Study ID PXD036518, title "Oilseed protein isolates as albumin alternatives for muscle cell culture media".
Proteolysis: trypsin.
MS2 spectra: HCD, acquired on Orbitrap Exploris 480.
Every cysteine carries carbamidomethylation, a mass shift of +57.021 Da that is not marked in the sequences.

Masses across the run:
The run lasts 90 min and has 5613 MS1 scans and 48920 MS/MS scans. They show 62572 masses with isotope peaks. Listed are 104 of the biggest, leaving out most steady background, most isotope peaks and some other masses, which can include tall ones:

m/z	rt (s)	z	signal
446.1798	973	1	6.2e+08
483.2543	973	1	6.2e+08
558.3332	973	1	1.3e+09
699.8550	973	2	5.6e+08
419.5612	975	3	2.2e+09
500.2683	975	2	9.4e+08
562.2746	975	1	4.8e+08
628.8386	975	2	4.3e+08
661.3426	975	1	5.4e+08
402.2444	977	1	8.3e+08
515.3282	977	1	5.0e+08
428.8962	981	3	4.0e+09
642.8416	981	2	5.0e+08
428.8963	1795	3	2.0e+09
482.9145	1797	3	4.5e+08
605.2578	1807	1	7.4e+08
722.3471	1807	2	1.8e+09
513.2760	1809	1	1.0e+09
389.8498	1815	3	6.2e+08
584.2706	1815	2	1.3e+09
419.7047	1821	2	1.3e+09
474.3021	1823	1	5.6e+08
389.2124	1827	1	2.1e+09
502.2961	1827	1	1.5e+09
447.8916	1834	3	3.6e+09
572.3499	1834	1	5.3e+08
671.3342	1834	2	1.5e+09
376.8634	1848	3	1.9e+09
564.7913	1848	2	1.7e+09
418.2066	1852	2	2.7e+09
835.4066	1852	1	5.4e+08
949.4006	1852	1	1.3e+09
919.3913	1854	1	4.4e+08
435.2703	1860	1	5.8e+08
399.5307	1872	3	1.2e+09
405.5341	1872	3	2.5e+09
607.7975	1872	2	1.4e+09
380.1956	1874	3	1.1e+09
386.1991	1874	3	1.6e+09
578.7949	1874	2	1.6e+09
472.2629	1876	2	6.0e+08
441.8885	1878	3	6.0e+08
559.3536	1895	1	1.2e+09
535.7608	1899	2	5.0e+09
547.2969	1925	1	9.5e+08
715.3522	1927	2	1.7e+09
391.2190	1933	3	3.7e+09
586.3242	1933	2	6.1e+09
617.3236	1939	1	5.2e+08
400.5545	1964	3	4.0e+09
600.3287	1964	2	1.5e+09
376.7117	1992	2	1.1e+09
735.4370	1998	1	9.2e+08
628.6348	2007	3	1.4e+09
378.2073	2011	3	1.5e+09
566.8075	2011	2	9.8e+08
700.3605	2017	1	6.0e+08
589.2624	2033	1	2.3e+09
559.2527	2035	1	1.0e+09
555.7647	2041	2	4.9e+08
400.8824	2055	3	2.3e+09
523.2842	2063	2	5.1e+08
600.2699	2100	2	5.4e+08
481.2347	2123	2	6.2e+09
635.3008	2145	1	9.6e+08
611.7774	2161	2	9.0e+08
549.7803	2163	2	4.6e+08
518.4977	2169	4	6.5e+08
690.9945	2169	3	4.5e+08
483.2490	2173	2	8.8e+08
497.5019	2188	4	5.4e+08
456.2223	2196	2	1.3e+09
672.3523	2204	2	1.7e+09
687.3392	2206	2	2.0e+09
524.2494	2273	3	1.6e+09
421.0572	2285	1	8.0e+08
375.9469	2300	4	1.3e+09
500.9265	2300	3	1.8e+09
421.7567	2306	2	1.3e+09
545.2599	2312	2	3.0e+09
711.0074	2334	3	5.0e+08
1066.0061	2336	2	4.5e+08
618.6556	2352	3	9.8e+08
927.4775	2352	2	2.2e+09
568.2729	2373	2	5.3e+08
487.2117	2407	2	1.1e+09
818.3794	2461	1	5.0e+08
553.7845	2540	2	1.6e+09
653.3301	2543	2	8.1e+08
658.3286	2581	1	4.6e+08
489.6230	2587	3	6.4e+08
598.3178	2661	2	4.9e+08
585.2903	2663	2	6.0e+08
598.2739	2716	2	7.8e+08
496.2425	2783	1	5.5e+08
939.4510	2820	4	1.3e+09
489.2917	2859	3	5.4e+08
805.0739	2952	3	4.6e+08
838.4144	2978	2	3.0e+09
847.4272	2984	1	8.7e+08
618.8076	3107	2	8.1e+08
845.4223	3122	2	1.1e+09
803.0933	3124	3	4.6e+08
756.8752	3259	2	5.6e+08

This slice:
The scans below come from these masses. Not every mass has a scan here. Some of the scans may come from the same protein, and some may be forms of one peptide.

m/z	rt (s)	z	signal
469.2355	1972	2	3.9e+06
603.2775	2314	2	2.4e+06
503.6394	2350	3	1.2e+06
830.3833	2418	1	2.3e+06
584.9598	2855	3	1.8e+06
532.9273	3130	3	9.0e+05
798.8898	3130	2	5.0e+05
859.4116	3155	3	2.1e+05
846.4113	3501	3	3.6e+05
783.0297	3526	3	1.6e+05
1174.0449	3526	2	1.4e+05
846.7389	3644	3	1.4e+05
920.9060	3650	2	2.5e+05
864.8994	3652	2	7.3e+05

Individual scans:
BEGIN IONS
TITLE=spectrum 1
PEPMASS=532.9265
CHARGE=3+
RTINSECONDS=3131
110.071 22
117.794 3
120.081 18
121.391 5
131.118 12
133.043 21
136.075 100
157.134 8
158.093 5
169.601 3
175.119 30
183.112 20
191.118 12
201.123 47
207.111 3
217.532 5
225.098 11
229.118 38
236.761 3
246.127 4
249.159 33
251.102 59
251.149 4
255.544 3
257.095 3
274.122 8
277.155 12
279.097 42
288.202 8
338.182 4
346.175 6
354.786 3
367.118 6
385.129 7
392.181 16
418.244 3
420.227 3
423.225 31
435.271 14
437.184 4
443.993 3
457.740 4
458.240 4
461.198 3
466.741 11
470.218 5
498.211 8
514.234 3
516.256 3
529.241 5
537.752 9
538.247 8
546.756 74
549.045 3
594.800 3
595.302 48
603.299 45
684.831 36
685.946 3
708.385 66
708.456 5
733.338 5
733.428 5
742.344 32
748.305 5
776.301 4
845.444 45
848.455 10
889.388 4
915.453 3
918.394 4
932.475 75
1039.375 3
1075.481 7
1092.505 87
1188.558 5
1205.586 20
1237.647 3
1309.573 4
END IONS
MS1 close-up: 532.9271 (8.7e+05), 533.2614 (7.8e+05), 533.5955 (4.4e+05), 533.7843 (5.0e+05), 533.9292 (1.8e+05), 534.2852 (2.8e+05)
Likeliest peptide: IDYLCSHLCFLR [99%]
Explained peaks:
- immonium H, 110.071
- immonium F, 120.081
- immonium C(cam), 133.043
- immonium Y, 136.075
- y1-NH3, 158.093
- y1, 175.119
- a2, 201.123
- internal SH, 225.098
- b2, 229.118
- internal LC-CO, 246.127
- internal YL-CO, 249.159
- internal DY-CO, 251.102
- internal HL, 251.149
- internal LC, 274.122
- internal YL, 277.155
- internal DY, 279.097
- y2, 288.202
- internal SHL, 338.182
- internal CSH-H2O, 367.118
- internal CSH, 385.129
- b3, 392.181
- y3-NH3, 418.244
- y6(2+), 423.225
- y3, 435.271
- internal YLC, 437.184
- y7-H2O(2+), 457.740
- y7-H2O(2+) iso1, 458.240
- y7(2+), 466.741
- internal LCSH, 498.211
- y8-H2O(2+), 537.752
- y8-NH3(2+), 538.247
- y8(2+), 546.756
- y4, 595.302
- y9(2+), 603.299
- y10(2+), 684.831
- y5, 708.385
- y11-H2O(2+), 733.338
- y11(2+), 742.344
- y6, 845.444
- b7, 889.388
- y7-NH3, 915.453
- y7, 932.475
- y8-NH3, 1075.481
- y8, 1092.505
- y9-NH3, 1188.558
- y9, 1205.586
- b10, 1309.573

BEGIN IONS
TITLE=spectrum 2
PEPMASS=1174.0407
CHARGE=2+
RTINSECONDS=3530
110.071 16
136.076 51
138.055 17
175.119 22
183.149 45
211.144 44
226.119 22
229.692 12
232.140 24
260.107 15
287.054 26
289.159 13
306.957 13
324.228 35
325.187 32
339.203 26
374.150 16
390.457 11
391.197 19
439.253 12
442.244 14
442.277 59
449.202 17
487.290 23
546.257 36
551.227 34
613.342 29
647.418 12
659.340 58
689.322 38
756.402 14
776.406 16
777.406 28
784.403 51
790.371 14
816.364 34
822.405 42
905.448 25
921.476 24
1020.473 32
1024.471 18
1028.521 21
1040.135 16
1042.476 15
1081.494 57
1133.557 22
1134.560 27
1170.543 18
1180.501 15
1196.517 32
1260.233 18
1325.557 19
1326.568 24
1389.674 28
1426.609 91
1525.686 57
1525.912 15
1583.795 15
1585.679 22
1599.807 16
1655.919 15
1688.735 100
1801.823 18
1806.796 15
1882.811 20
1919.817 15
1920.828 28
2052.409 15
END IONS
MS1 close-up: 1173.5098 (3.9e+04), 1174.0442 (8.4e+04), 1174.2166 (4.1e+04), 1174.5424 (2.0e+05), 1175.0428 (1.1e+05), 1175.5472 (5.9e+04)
Likeliest peptide: YGDPLIYVTEN[Deamidated]GFSTPSSENR [99%]
Explained peaks:
- immonium Y, 136.076
- y1, 175.119
- y2, 289.159
- internal PLI, 324.228
- internal DPLI, 439.253
- internal PLIY, 487.290
- b5, 546.257
- b6, 659.340
- y6, 689.322
- y7, 790.371
- b7, 822.405
- b8, 921.476
- y9, 1024.471
- y10, 1081.494
- b10-H2O, 1133.557
- b10-H2O iso1, 1134.560
- y11, 1196.517
- y12, 1325.557
- y12 iso1, 1326.568
- y13, 1426.609
- y14, 1525.686
- y15, 1688.735
- y16, 1801.823

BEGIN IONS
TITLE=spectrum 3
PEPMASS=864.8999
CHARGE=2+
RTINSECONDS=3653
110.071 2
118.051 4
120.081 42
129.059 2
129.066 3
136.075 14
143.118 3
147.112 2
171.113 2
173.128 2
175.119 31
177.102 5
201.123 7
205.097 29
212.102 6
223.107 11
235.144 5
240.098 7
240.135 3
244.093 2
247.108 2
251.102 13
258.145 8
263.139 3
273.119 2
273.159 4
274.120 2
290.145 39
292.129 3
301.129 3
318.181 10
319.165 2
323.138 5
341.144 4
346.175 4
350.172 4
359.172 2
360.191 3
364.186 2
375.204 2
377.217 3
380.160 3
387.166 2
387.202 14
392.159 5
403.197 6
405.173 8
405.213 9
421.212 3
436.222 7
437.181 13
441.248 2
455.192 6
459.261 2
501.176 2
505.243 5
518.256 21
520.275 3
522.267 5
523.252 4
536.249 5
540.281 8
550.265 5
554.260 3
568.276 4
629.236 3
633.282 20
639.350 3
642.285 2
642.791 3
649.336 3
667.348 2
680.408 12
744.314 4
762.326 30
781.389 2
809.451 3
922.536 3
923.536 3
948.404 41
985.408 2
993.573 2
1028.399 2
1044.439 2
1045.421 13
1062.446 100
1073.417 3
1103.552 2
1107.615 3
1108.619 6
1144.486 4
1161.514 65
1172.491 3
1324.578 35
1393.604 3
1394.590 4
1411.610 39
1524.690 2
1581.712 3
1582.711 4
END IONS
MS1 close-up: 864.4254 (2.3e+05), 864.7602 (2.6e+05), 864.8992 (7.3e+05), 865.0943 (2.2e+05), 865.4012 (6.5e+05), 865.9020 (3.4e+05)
Likeliest peptide: FGLSYVNWEDLDDR [99%]
Explained peaks:
- immonium F, 120.081
- immonium Y, 136.075
- internal GL-CO, 143.118
- internal GL, 171.113
- internal LS-CO, 173.128
- y1, 175.119
- a2, 177.102
- internal LS, 201.123
- b2, 205.097
- internal SY-CO, 223.107
- internal YV-CO, 235.144
- internal GLS-H2O, 240.135
- internal SY, 251.102
- internal GLS, 258.145
- internal YV, 263.139
- y2-NH3, 273.119
- y2, 290.145
- internal NW, 301.129
- b3, 318.181
- internal LSY-H2O, 346.175
- internal SYV, 350.172
- internal LSY, 364.186
- a4, 377.217
- y3-H2O, 387.166
- b4-H2O, 387.202
- y3, 405.173
- b4, 405.213
- y4, 518.256
- a5, 540.281
- b5-H2O, 550.265
- b5, 568.276
- y5, 633.282
- a6, 639.350
- b6-H2O, 649.336
- b6, 667.348
- y6-H2O, 744.314
- y6, 762.326
- b7, 781.389
- y7, 948.404
- y8-H2O, 1044.439
- y8-NH3, 1045.421
- y8, 1062.446
- y9-NH3, 1144.486
- y9, 1161.514
- y10, 1324.578
- y11-H2O, 1393.604
- y11-NH3, 1394.590
- y11, 1411.610
- y12, 1524.690
- y13, 1581.712
- y13 iso1, 1582.711

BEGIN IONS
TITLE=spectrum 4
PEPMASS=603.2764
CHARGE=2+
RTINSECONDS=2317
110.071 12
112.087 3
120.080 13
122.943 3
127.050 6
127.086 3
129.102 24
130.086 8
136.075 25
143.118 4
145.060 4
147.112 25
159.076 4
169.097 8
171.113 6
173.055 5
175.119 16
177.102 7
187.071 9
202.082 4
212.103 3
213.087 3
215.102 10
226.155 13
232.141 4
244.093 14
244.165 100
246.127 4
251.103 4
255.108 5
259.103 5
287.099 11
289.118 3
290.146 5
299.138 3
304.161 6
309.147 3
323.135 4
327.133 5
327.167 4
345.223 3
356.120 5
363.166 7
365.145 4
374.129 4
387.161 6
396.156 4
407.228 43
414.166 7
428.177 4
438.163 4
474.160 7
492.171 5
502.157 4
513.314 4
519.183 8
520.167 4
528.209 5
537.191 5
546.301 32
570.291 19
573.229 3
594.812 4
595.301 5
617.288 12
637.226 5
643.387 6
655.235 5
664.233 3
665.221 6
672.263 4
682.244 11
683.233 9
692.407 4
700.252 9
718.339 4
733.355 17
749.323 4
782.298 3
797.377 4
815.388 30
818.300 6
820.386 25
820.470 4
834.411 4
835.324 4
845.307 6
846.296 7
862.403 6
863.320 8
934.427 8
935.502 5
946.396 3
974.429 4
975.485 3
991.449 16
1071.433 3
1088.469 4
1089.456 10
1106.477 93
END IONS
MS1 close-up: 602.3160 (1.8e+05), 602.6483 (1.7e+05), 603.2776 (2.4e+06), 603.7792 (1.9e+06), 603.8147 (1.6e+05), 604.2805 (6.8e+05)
Likeliest peptide: VN[Deamidated]GNSYYYPK [99%]
Explained peaks:
- y1-H2O, 129.102
- y1-NH3, 130.086
- immonium Y, 136.075
- internal N[Deamidated]G-CO, 145.060
- y1, 147.112
- internal N[Deamidated]G, 173.055
- internal NS, 202.082
- b2, 215.102
- y2-H2O, 226.155
- y2, 244.165
- internal SY, 251.103
- internal GNS, 259.103
- internal N[Deamidated]GN, 287.099
- internal YY-CO, 299.138
- internal YY, 327.133
- internal NSY, 365.145
- internal N[Deamidated]GNS, 374.129
- internal SYY-H2O, 396.156
- y3, 407.228
- internal SYY, 414.166
- internal NSYY, 528.209
- y4, 570.291
- y5, 733.355
- b7-NH3, 782.298
- y6, 820.386
- y7, 934.427
- y8-NH3, 974.429
- y8, 991.449
- y9-H2O, 1088.469
- y9-NH3, 1089.456
- y9, 1106.477

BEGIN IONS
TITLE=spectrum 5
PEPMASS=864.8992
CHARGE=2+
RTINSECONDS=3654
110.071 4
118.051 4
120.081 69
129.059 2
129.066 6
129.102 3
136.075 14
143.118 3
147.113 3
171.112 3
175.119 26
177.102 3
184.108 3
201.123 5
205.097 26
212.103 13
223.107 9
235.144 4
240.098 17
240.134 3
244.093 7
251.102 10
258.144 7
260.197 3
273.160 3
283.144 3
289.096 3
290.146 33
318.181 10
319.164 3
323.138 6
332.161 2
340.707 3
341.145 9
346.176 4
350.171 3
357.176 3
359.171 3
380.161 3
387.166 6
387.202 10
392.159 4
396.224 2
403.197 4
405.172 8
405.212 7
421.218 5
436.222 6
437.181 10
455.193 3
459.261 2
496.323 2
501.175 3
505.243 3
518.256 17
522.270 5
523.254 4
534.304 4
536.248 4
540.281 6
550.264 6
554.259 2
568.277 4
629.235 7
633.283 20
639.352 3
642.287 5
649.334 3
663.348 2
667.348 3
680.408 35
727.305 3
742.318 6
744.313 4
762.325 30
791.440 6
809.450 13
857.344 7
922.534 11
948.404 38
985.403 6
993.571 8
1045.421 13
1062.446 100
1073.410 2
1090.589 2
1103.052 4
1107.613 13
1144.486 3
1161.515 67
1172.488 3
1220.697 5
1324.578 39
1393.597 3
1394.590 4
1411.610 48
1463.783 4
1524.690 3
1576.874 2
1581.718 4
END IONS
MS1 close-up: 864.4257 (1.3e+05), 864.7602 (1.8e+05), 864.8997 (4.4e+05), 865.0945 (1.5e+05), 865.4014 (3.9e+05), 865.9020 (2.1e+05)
Same precursor as scan 3 and at about the same time. Shared peaks include that scan's y6, y7, y8, y9, y10, y11, y12 and y13.
Likeliest peptide: FGLSYVNWEDLDDR [99%]
Explained peaks:
- immonium F, 120.081
- immonium Y, 136.075
- internal GL-CO, 143.118
- internal GL, 171.112
- y1, 175.119
- a2, 177.102
- internal LS, 201.123
- b2, 205.097
- internal SY-CO, 223.107
- internal GLS-H2O, 240.134
- internal SY, 251.102
- internal GLS, 258.144
- y2, 290.146
- b3, 318.181
- internal SYV-H2O, 332.161
- internal SYV, 350.171
- y3-H2O, 387.166
- b4-H2O, 387.202
- y3, 405.172
- b4, 405.212
- y4, 518.256
- a5, 540.281
- b5-H2O, 550.264
- b5, 568.277
- y5, 633.283
- a6, 639.352
- b6-H2O, 649.334
- b6, 667.348
- y6-H2O, 744.313
- y6, 762.325
- y7, 948.404
- y8-NH3, 1045.421
- y8, 1062.446
- y9-NH3, 1144.486
- y9, 1161.515
- y10, 1324.578
- y11-H2O, 1393.597
- y11-NH3, 1394.590
- y11, 1411.610
- y12, 1524.690
- y13, 1581.718

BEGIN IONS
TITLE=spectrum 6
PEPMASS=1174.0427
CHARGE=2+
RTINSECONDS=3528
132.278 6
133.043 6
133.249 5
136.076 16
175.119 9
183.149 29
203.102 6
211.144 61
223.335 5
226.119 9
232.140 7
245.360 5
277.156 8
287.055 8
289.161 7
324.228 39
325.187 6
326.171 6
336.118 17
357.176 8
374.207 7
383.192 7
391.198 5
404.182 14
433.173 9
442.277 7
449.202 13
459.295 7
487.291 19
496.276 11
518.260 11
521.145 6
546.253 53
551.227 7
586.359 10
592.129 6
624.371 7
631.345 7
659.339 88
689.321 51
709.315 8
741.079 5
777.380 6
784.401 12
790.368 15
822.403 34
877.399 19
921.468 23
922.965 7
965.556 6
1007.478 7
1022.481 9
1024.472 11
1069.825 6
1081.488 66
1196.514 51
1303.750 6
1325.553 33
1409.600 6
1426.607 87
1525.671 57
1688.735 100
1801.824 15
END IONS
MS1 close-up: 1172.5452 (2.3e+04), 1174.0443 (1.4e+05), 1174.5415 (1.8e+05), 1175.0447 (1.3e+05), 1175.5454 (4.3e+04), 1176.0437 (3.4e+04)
The same precursor as scan 2 and at about the same time. The peaks in common include that scan's y9, y10, y11, y12, y13, y14, y15 and y16.
Likeliest peptide: YGDPLIYVTEN[Deamidated]GFSTPSSENR [99%]
Explained peaks:
- immonium Y, 136.076
- y1, 175.119
- internal PL-CO, 183.149
- internal PL, 211.144
- internal IY, 277.156
- y2, 289.161
- internal PLI, 324.228
- internal DPL, 326.171
- b3, 336.118
- internal GDPL, 383.192
- b4, 433.173
- internal PLIY, 487.291
- a5, 518.260
- b5, 546.253
- internal PLIYV, 586.359
- a6, 631.345
- b6, 659.339
- y6, 689.321
- y7, 790.368
- b7, 822.403
- y8, 877.399
- b8, 921.468
- y9, 1024.472
- y10, 1081.488
- y11, 1196.514
- y12, 1325.553
- y13, 1426.607
- y14, 1525.671
- y15, 1688.735
- y16, 1801.824

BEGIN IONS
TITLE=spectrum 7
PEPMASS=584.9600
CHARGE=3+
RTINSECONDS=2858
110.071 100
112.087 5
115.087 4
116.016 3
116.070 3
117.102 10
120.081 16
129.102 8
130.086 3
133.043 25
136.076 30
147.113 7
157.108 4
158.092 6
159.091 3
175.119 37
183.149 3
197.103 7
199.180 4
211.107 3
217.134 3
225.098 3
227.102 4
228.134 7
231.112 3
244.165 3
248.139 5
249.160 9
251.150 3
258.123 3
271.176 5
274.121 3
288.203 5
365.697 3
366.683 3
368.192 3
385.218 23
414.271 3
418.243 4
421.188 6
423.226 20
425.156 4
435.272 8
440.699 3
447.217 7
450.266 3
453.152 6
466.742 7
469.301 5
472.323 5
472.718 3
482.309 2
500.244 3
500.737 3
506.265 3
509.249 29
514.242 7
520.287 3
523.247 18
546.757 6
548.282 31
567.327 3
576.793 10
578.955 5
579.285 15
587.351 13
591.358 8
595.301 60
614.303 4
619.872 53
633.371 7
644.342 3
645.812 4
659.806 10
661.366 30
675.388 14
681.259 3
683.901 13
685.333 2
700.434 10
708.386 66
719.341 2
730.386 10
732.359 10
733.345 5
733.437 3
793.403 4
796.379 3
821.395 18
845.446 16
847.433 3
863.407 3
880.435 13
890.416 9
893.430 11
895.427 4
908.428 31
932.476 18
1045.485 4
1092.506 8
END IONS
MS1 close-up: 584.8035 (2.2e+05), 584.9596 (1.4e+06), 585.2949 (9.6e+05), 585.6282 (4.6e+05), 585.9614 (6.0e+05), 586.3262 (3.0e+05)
Compared with scan 1, this peptide measures about 156.10 Da heavier. Shared peaks include that scan's y4, y5, y6, y6(2+), y7, y7(2+), y8 and y8(2+). Moved by the same mass: that scan's b2 to 385.218 (b3 here), b3 to 548.282 (b4 here), b7 to 1045.485 (b8 here).
Likeliest peptide: RIDYLCSHLCFLR [99%]
Explained peaks:
- immonium H, 110.071
- immonium R-NH3, 112.087
- immonium F, 120.081
- immonium C(cam), 133.043
- immonium Y, 136.076
- y1-H2O, 157.108
- y1-NH3, 158.092
- y1, 175.119
- internal SH-CO, 197.103
- internal SH, 225.098
- internal HL, 251.150
- y2-NH3, 271.176
- internal LC, 274.121
- y2, 288.203
- b3-NH3, 368.192
- b3, 385.218
- y3-NH3, 418.243
- internal LCF, 421.188
- y6(2+), 423.226
- y3, 435.272
- y7(2+), 466.742
- b8-H2O(2+), 514.242
- a4, 520.287
- b8(2+), 523.247
- y8(2+), 546.757
- b4, 548.282
- parent-H2O(3+), 578.955
- parent-NH3(3+), 579.285
- y4, 595.301
- a5, 633.371
- b5-NH3, 644.342
- b10(2+), 659.806
- b5, 661.366
- y5, 708.386
- b11(2+), 733.345
- a6, 793.403
- b6, 821.395
- y6, 845.446
- a7, 880.435
- b7-H2O, 890.416
- b7, 908.428
- y7, 932.476
- b8, 1045.485
- y8, 1092.506

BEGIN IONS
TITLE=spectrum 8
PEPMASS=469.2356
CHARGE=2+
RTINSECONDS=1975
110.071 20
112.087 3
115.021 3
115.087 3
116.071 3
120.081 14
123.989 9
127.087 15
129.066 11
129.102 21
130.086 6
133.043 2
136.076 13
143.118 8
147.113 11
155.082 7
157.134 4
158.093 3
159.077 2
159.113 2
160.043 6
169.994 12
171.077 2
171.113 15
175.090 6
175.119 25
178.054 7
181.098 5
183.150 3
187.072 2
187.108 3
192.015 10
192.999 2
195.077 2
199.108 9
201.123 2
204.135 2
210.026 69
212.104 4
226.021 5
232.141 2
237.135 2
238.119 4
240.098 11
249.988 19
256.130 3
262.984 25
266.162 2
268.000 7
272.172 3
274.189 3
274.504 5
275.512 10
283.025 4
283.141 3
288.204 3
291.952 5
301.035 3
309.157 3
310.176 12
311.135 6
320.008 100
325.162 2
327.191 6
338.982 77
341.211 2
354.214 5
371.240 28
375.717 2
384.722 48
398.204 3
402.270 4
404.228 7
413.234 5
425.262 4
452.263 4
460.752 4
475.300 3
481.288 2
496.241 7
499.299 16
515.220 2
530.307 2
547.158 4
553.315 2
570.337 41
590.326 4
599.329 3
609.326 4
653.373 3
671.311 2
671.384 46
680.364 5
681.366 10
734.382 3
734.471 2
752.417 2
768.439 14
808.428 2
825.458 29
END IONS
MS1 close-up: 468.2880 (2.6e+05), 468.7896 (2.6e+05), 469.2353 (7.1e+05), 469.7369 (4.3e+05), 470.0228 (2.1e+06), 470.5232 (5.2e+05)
Likeliest peptide: EQAIADYK [90%]
Explained peaks:
- y1-H2O, 129.102
- y1-NH3, 130.086
- immonium Y, 136.076
- y1, 147.113
- b2-H2O, 240.098
- y2, 310.176
- b3-H2O, 311.135
- y4, 496.241
- y5, 609.326
- y6, 680.364
- y7, 808.428
Apparently also in the isolation window: LGPTAQPVR/2 at m/z 469.77, with b2 171.113, y1 175.119, y2 274.189, y3 371.240, y4 499.299, y5 570.337, y6 671.384, y7 768.439, y8 825.458

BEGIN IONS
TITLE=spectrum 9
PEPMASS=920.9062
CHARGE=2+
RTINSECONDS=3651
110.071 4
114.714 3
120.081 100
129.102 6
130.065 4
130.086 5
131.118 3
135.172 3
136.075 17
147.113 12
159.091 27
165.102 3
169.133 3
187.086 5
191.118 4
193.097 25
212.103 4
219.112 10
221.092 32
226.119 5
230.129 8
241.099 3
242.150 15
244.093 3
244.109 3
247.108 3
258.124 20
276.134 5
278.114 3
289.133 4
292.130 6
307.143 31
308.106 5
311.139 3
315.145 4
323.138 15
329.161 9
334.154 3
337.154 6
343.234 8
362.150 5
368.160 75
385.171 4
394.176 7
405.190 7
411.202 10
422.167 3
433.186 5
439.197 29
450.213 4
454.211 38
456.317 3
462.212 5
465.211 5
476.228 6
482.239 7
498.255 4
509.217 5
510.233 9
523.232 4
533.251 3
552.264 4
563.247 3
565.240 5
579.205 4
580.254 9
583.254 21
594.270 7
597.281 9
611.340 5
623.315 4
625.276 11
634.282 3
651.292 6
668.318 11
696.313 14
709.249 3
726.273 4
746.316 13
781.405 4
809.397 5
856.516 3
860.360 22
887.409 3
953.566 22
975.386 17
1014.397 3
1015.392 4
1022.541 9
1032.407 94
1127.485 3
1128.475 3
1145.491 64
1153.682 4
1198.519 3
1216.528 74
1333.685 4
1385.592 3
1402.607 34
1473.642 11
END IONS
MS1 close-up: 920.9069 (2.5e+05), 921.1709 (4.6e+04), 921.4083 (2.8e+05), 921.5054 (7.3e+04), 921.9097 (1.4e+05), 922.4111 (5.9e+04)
Likeliest peptide: GYFAWALGDNYEFCK [99%]
Explained peaks:
- immonium F, 120.081
- y1-H2O, 129.102
- y1-NH3, 130.086
- immonium Y, 136.075
- y1, 147.113
- immonium W, 159.091
- internal FA-CO, 191.118
- a2, 193.097
- internal FA, 219.112
- b2, 221.092
- internal AW-CO, 230.129
- internal ALG, 242.150
- internal AW, 258.124
- internal NY, 278.114
- y2-H2O, 289.133
- y2, 307.143
- internal FC, 308.106
- internal YF, 311.139
- internal AWA, 329.161
- b3, 368.160
- internal FAW, 405.190
- a4, 411.202
- b4, 439.197
- y3, 454.211
- internal FAWA, 476.228
- y4-H2O, 565.240
- y4, 583.254
- a5, 597.281
- b5, 625.276
- a6, 668.318
- b6, 696.313
- y5, 746.316
- a7, 781.405
- b7, 809.397
- y6, 860.360
- y7, 975.386
- y8-H2O, 1014.397
- y8, 1032.407
- y9-H2O, 1127.485
- y9-NH3, 1128.475
- y9, 1145.491
- y10-H2O, 1198.519
- y10, 1216.528
- y11-NH3, 1385.592
- y11, 1402.607
- y12, 1473.642

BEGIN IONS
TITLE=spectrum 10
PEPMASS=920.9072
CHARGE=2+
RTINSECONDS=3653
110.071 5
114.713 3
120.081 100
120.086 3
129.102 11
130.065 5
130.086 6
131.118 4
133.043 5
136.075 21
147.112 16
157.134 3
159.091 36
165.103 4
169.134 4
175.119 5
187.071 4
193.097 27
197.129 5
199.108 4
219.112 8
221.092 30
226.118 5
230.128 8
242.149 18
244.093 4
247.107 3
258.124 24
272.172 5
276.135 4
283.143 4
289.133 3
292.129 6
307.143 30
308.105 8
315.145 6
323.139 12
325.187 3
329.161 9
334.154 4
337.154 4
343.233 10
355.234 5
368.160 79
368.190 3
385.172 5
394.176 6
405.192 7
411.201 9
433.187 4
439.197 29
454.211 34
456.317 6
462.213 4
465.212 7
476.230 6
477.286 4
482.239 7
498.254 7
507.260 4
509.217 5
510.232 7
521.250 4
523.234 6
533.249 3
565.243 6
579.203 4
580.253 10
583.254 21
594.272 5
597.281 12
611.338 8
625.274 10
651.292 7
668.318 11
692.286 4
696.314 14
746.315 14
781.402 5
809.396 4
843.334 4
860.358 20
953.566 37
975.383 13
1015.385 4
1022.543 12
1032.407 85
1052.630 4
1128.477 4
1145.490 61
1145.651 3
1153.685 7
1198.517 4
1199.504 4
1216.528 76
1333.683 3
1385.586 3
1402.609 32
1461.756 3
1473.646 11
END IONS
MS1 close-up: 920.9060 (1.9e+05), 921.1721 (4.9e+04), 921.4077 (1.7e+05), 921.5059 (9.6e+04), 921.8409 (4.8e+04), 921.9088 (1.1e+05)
The same precursor as scan 9 and at about the same time. Shared peaks include scan 9's y5, y6, y7, y8, y9, y10, y11 and y12.
Likeliest peptide: GYFAWALGDNYEFCK [99%]
Explained peaks:
- immonium F, 120.081
- y1-H2O, 129.102
- y1-NH3, 130.086
- immonium C(cam), 133.043
- immonium Y, 136.075
- y1, 147.112
- immonium W, 159.091
- a2, 193.097
- internal FA, 219.112
- b2, 221.092
- internal AW-CO, 230.128
- internal ALG, 242.149
- internal AW, 258.124
- y2-H2O, 289.133
- y2, 307.143
- internal FC, 308.105
- internal AWA, 329.161
- b3, 368.160
- internal FAW, 405.192
- a4, 411.201
- b4, 439.197
- y3, 454.211
- internal FAWA, 476.230
- y4-H2O, 565.243
- y4, 583.254
- a5, 597.281
- b5, 625.274
- a6, 668.318
- b6, 696.314
- y5, 746.315
- a7, 781.402
- b7, 809.396
- y6-NH3, 843.334
- y6, 860.358
- y7, 975.383
- y8-NH3, 1015.385
- y8, 1032.407
- y9, 1145.490
- y10-H2O, 1198.517
- y10-NH3, 1199.504
- y10, 1216.528
- y11-NH3, 1385.586
- y11, 1402.609
- y12, 1473.646

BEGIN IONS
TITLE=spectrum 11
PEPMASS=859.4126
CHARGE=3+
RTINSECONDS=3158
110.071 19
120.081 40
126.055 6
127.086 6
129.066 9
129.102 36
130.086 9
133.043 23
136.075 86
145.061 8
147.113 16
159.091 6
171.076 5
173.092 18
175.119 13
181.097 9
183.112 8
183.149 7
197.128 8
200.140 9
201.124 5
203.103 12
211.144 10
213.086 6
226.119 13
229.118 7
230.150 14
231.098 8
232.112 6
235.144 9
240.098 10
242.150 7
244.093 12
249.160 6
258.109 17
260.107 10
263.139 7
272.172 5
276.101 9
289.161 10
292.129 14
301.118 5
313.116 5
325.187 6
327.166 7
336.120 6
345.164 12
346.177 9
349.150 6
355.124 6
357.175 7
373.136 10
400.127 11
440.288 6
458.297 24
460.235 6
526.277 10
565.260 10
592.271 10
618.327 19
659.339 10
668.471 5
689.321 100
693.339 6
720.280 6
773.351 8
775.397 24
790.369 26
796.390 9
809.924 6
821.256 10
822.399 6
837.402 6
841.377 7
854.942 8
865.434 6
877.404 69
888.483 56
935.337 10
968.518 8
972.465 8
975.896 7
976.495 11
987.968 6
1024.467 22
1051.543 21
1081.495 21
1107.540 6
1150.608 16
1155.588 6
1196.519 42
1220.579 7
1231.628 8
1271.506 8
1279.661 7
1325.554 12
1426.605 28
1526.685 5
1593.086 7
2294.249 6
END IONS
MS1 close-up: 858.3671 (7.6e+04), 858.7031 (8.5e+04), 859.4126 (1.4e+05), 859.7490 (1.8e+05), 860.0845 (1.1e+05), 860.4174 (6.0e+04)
Against scan 6, this peptide measures about 229.15 Da heavier. Recurring here: scan 6's y6, y7, y8, y9, y10, y11, y12 and y13. Moved by the same mass: that scan's b3 to 565.260 (b5 here), b5 to 775.397 (b7 here), b6 to 888.483 (b8 here), b7 to 1051.543 (b9 here), b8 to 1150.608 (b10 here).
Likeliest peptide: TKYGDPLIYVTEN[Deamidated]GFSTPSSENR [99%]
Explained peaks:
- immonium F, 120.081
- immonium Y, 136.075
- y1, 175.119
- internal VT-H2O, 183.112
- internal PL-CO, 183.149
- internal VT, 201.124
- internal TE-CO, 203.103
- internal PL, 211.144
- internal DP, 213.086
- b2, 230.150
- internal TE, 231.098
- internal YV-CO, 235.144
- internal EN, 244.093
- internal YV, 263.139
- y2, 289.161
- internal GFS, 292.129
- internal YGD, 336.120
- y6(2+), 345.164
- b9(2+), 526.277
- b5, 565.260
- y5, 592.271
- y6, 689.321
- y7-NH3, 773.351
- b7, 775.397
- y7, 790.369
- y8, 877.404
- b8, 888.483
- y9, 1024.467
- b9, 1051.543
- y10, 1081.495
- b10, 1150.608
- y11, 1196.519
- y12, 1325.554
- y13, 1426.605

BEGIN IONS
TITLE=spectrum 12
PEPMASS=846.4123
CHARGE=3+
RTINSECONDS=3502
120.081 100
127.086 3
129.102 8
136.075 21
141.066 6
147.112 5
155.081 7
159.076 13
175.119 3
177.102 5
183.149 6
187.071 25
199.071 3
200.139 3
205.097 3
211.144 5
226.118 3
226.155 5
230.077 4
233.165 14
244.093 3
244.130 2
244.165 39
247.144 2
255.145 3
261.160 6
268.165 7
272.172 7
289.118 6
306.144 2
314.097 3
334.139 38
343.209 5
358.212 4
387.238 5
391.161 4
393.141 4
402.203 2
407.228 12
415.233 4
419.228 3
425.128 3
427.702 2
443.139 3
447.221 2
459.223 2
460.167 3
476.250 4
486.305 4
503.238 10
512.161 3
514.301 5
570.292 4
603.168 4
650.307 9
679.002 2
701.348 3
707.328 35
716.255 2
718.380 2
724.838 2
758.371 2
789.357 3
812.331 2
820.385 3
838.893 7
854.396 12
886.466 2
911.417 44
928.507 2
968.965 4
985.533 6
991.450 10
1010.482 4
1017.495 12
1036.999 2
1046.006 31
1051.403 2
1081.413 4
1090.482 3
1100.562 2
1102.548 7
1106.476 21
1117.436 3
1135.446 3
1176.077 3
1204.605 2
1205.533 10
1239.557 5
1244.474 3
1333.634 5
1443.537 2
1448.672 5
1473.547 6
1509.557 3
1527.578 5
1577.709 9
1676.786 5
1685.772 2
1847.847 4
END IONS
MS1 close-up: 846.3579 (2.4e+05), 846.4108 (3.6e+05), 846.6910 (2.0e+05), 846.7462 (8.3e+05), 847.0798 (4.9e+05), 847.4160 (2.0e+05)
Relative to scan 4, the neutral mass is about 1331.68 Da heavier. Recurring here: that scan's y1, y2, y3, y4, y6, y8 and y9.
Likeliest peptide: GEFLGPLFVEDKVN[Deamidated]GNSYYYPK [99%]
Explained peaks:
- immonium F, 120.081
- internal GP-CO, 127.086
- y1-H2O, 129.102
- immonium Y, 136.075
- y1, 147.112
- internal GP, 155.081
- a2, 159.076
- internal PL-CO, 183.149
- b2, 187.071
- internal PL, 211.144
- y2-H2O, 226.155
- internal FL-CO, 233.165
- internal DK, 244.130
- y2, 244.165
- internal FV, 247.144
- internal FL, 261.160
- internal LGP, 268.165
- a3, 306.144
- b3, 334.139
- internal PLF, 358.212
- y3, 407.228
- internal FLGP, 415.233
- a4, 419.228
- b4, 447.221
- y4, 570.292
- internal PLFVED, 701.348
- y12(2+), 724.838
- y13(2+), 789.357
- y6, 820.385
- y14(2+), 838.893
- y16(2+), 968.965
- y8, 991.450
- y17(2+), 1017.495
- y18-H2O(2+), 1036.999
- y18(2+), 1046.006
- y19(2+), 1102.548
- y9, 1106.476
- y20(2+), 1176.077
- y11, 1333.634
- y12, 1448.672
- y13, 1577.709
- y14, 1676.786

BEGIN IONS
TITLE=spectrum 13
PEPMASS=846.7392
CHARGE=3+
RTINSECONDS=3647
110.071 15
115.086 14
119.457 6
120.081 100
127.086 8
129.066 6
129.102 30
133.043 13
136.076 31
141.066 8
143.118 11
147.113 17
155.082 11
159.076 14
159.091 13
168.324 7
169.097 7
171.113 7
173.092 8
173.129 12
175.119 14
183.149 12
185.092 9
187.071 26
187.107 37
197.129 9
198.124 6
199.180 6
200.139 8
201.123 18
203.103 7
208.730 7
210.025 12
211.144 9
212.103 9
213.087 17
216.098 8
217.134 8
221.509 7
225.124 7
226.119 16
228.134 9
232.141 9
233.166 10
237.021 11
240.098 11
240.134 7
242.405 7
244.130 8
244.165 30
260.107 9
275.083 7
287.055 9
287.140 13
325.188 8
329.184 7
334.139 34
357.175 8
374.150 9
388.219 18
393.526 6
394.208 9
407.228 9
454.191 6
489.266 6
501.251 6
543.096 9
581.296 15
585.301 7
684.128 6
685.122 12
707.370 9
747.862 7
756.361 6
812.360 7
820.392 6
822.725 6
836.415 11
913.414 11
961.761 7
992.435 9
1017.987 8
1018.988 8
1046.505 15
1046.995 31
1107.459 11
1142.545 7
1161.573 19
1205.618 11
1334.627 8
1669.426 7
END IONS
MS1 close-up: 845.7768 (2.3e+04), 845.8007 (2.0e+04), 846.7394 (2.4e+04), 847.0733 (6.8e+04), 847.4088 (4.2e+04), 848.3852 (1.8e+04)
Against scan 12, this peptide measures about 0.98 Da heavier. Recurring here: scan 12's b2, b3, y1, y2, y3 and y6. Shifted by that mass, divided by the ion's charge: scan 12's y8 to 992.435, y9 to 1107.459, y11 to 1334.627, y17(2+) to 1017.987, y18(2+) to 1046.505.
Likeliest peptide: GEFLGPLFVEDKVN[Deamidated]GN[Deamidated]SYYYPK [99%]
Explained peaks:
- immonium F, 120.081
- y1-H2O, 129.102
- immonium Y, 136.076
- y1, 147.113
- a2, 159.076
- b2, 187.071
- y2, 244.165
- b3, 334.139
- y3, 407.228
- b13-H2O(2+), 707.370
- y6, 820.392
- y8, 992.435
- y17(2+), 1017.987
- y18(2+), 1046.505
- y9, 1107.459
- y11, 1334.627

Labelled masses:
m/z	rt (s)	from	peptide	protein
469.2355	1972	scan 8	EQAIADYK	Myrosinase (Q00326)
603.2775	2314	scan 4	VN[Deamidated]GNSYYYPK	Myrosinase (Q00326)
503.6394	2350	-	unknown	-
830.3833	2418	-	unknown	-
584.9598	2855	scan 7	RIDYLCSHLCFLR	Myrosinase (Q00326)
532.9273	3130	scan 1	IDYLCSHLCFLR	Myrosinase (Q00326)
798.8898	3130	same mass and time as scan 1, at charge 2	IDYLCSHLCFLR	Myrosinase (Q00326)
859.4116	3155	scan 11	TKYGDPLIYVTEN[Deamidated]GFSTPSSENR	Myrosinase (Q00326)
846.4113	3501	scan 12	GEFLGPLFVEDKVN[Deamidated]GNSYYYPK	Myrosinase (Q00326)
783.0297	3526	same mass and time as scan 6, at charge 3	YGDPLIYVTEN[Deamidated]GFSTPSSENR	Myrosinase (Q00326)
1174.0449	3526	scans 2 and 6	YGDPLIYVTEN[Deamidated]GFSTPSSENR	Myrosinase (Q00326)
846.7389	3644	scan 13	GEFLGPLFVEDKVN[Deamidated]GN[Deamidated]SYYYPK	Myrosinase (Q00326)
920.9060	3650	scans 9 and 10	GYFAWALGDNYEFCK	Myrosinase (Q00326)
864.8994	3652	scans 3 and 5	FGLSYVNWEDLDDR	Myrosinase (Q00326)

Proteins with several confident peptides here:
- Scans 1, 2, 3, 4, 5, 6, 7, 8, 9, 10, 11, 12 and 13: 9 peptides of Myrosinase (Q00326). These scans cover residues 386-407, 418-461, 473-487 and 493-506 of its 548 residues.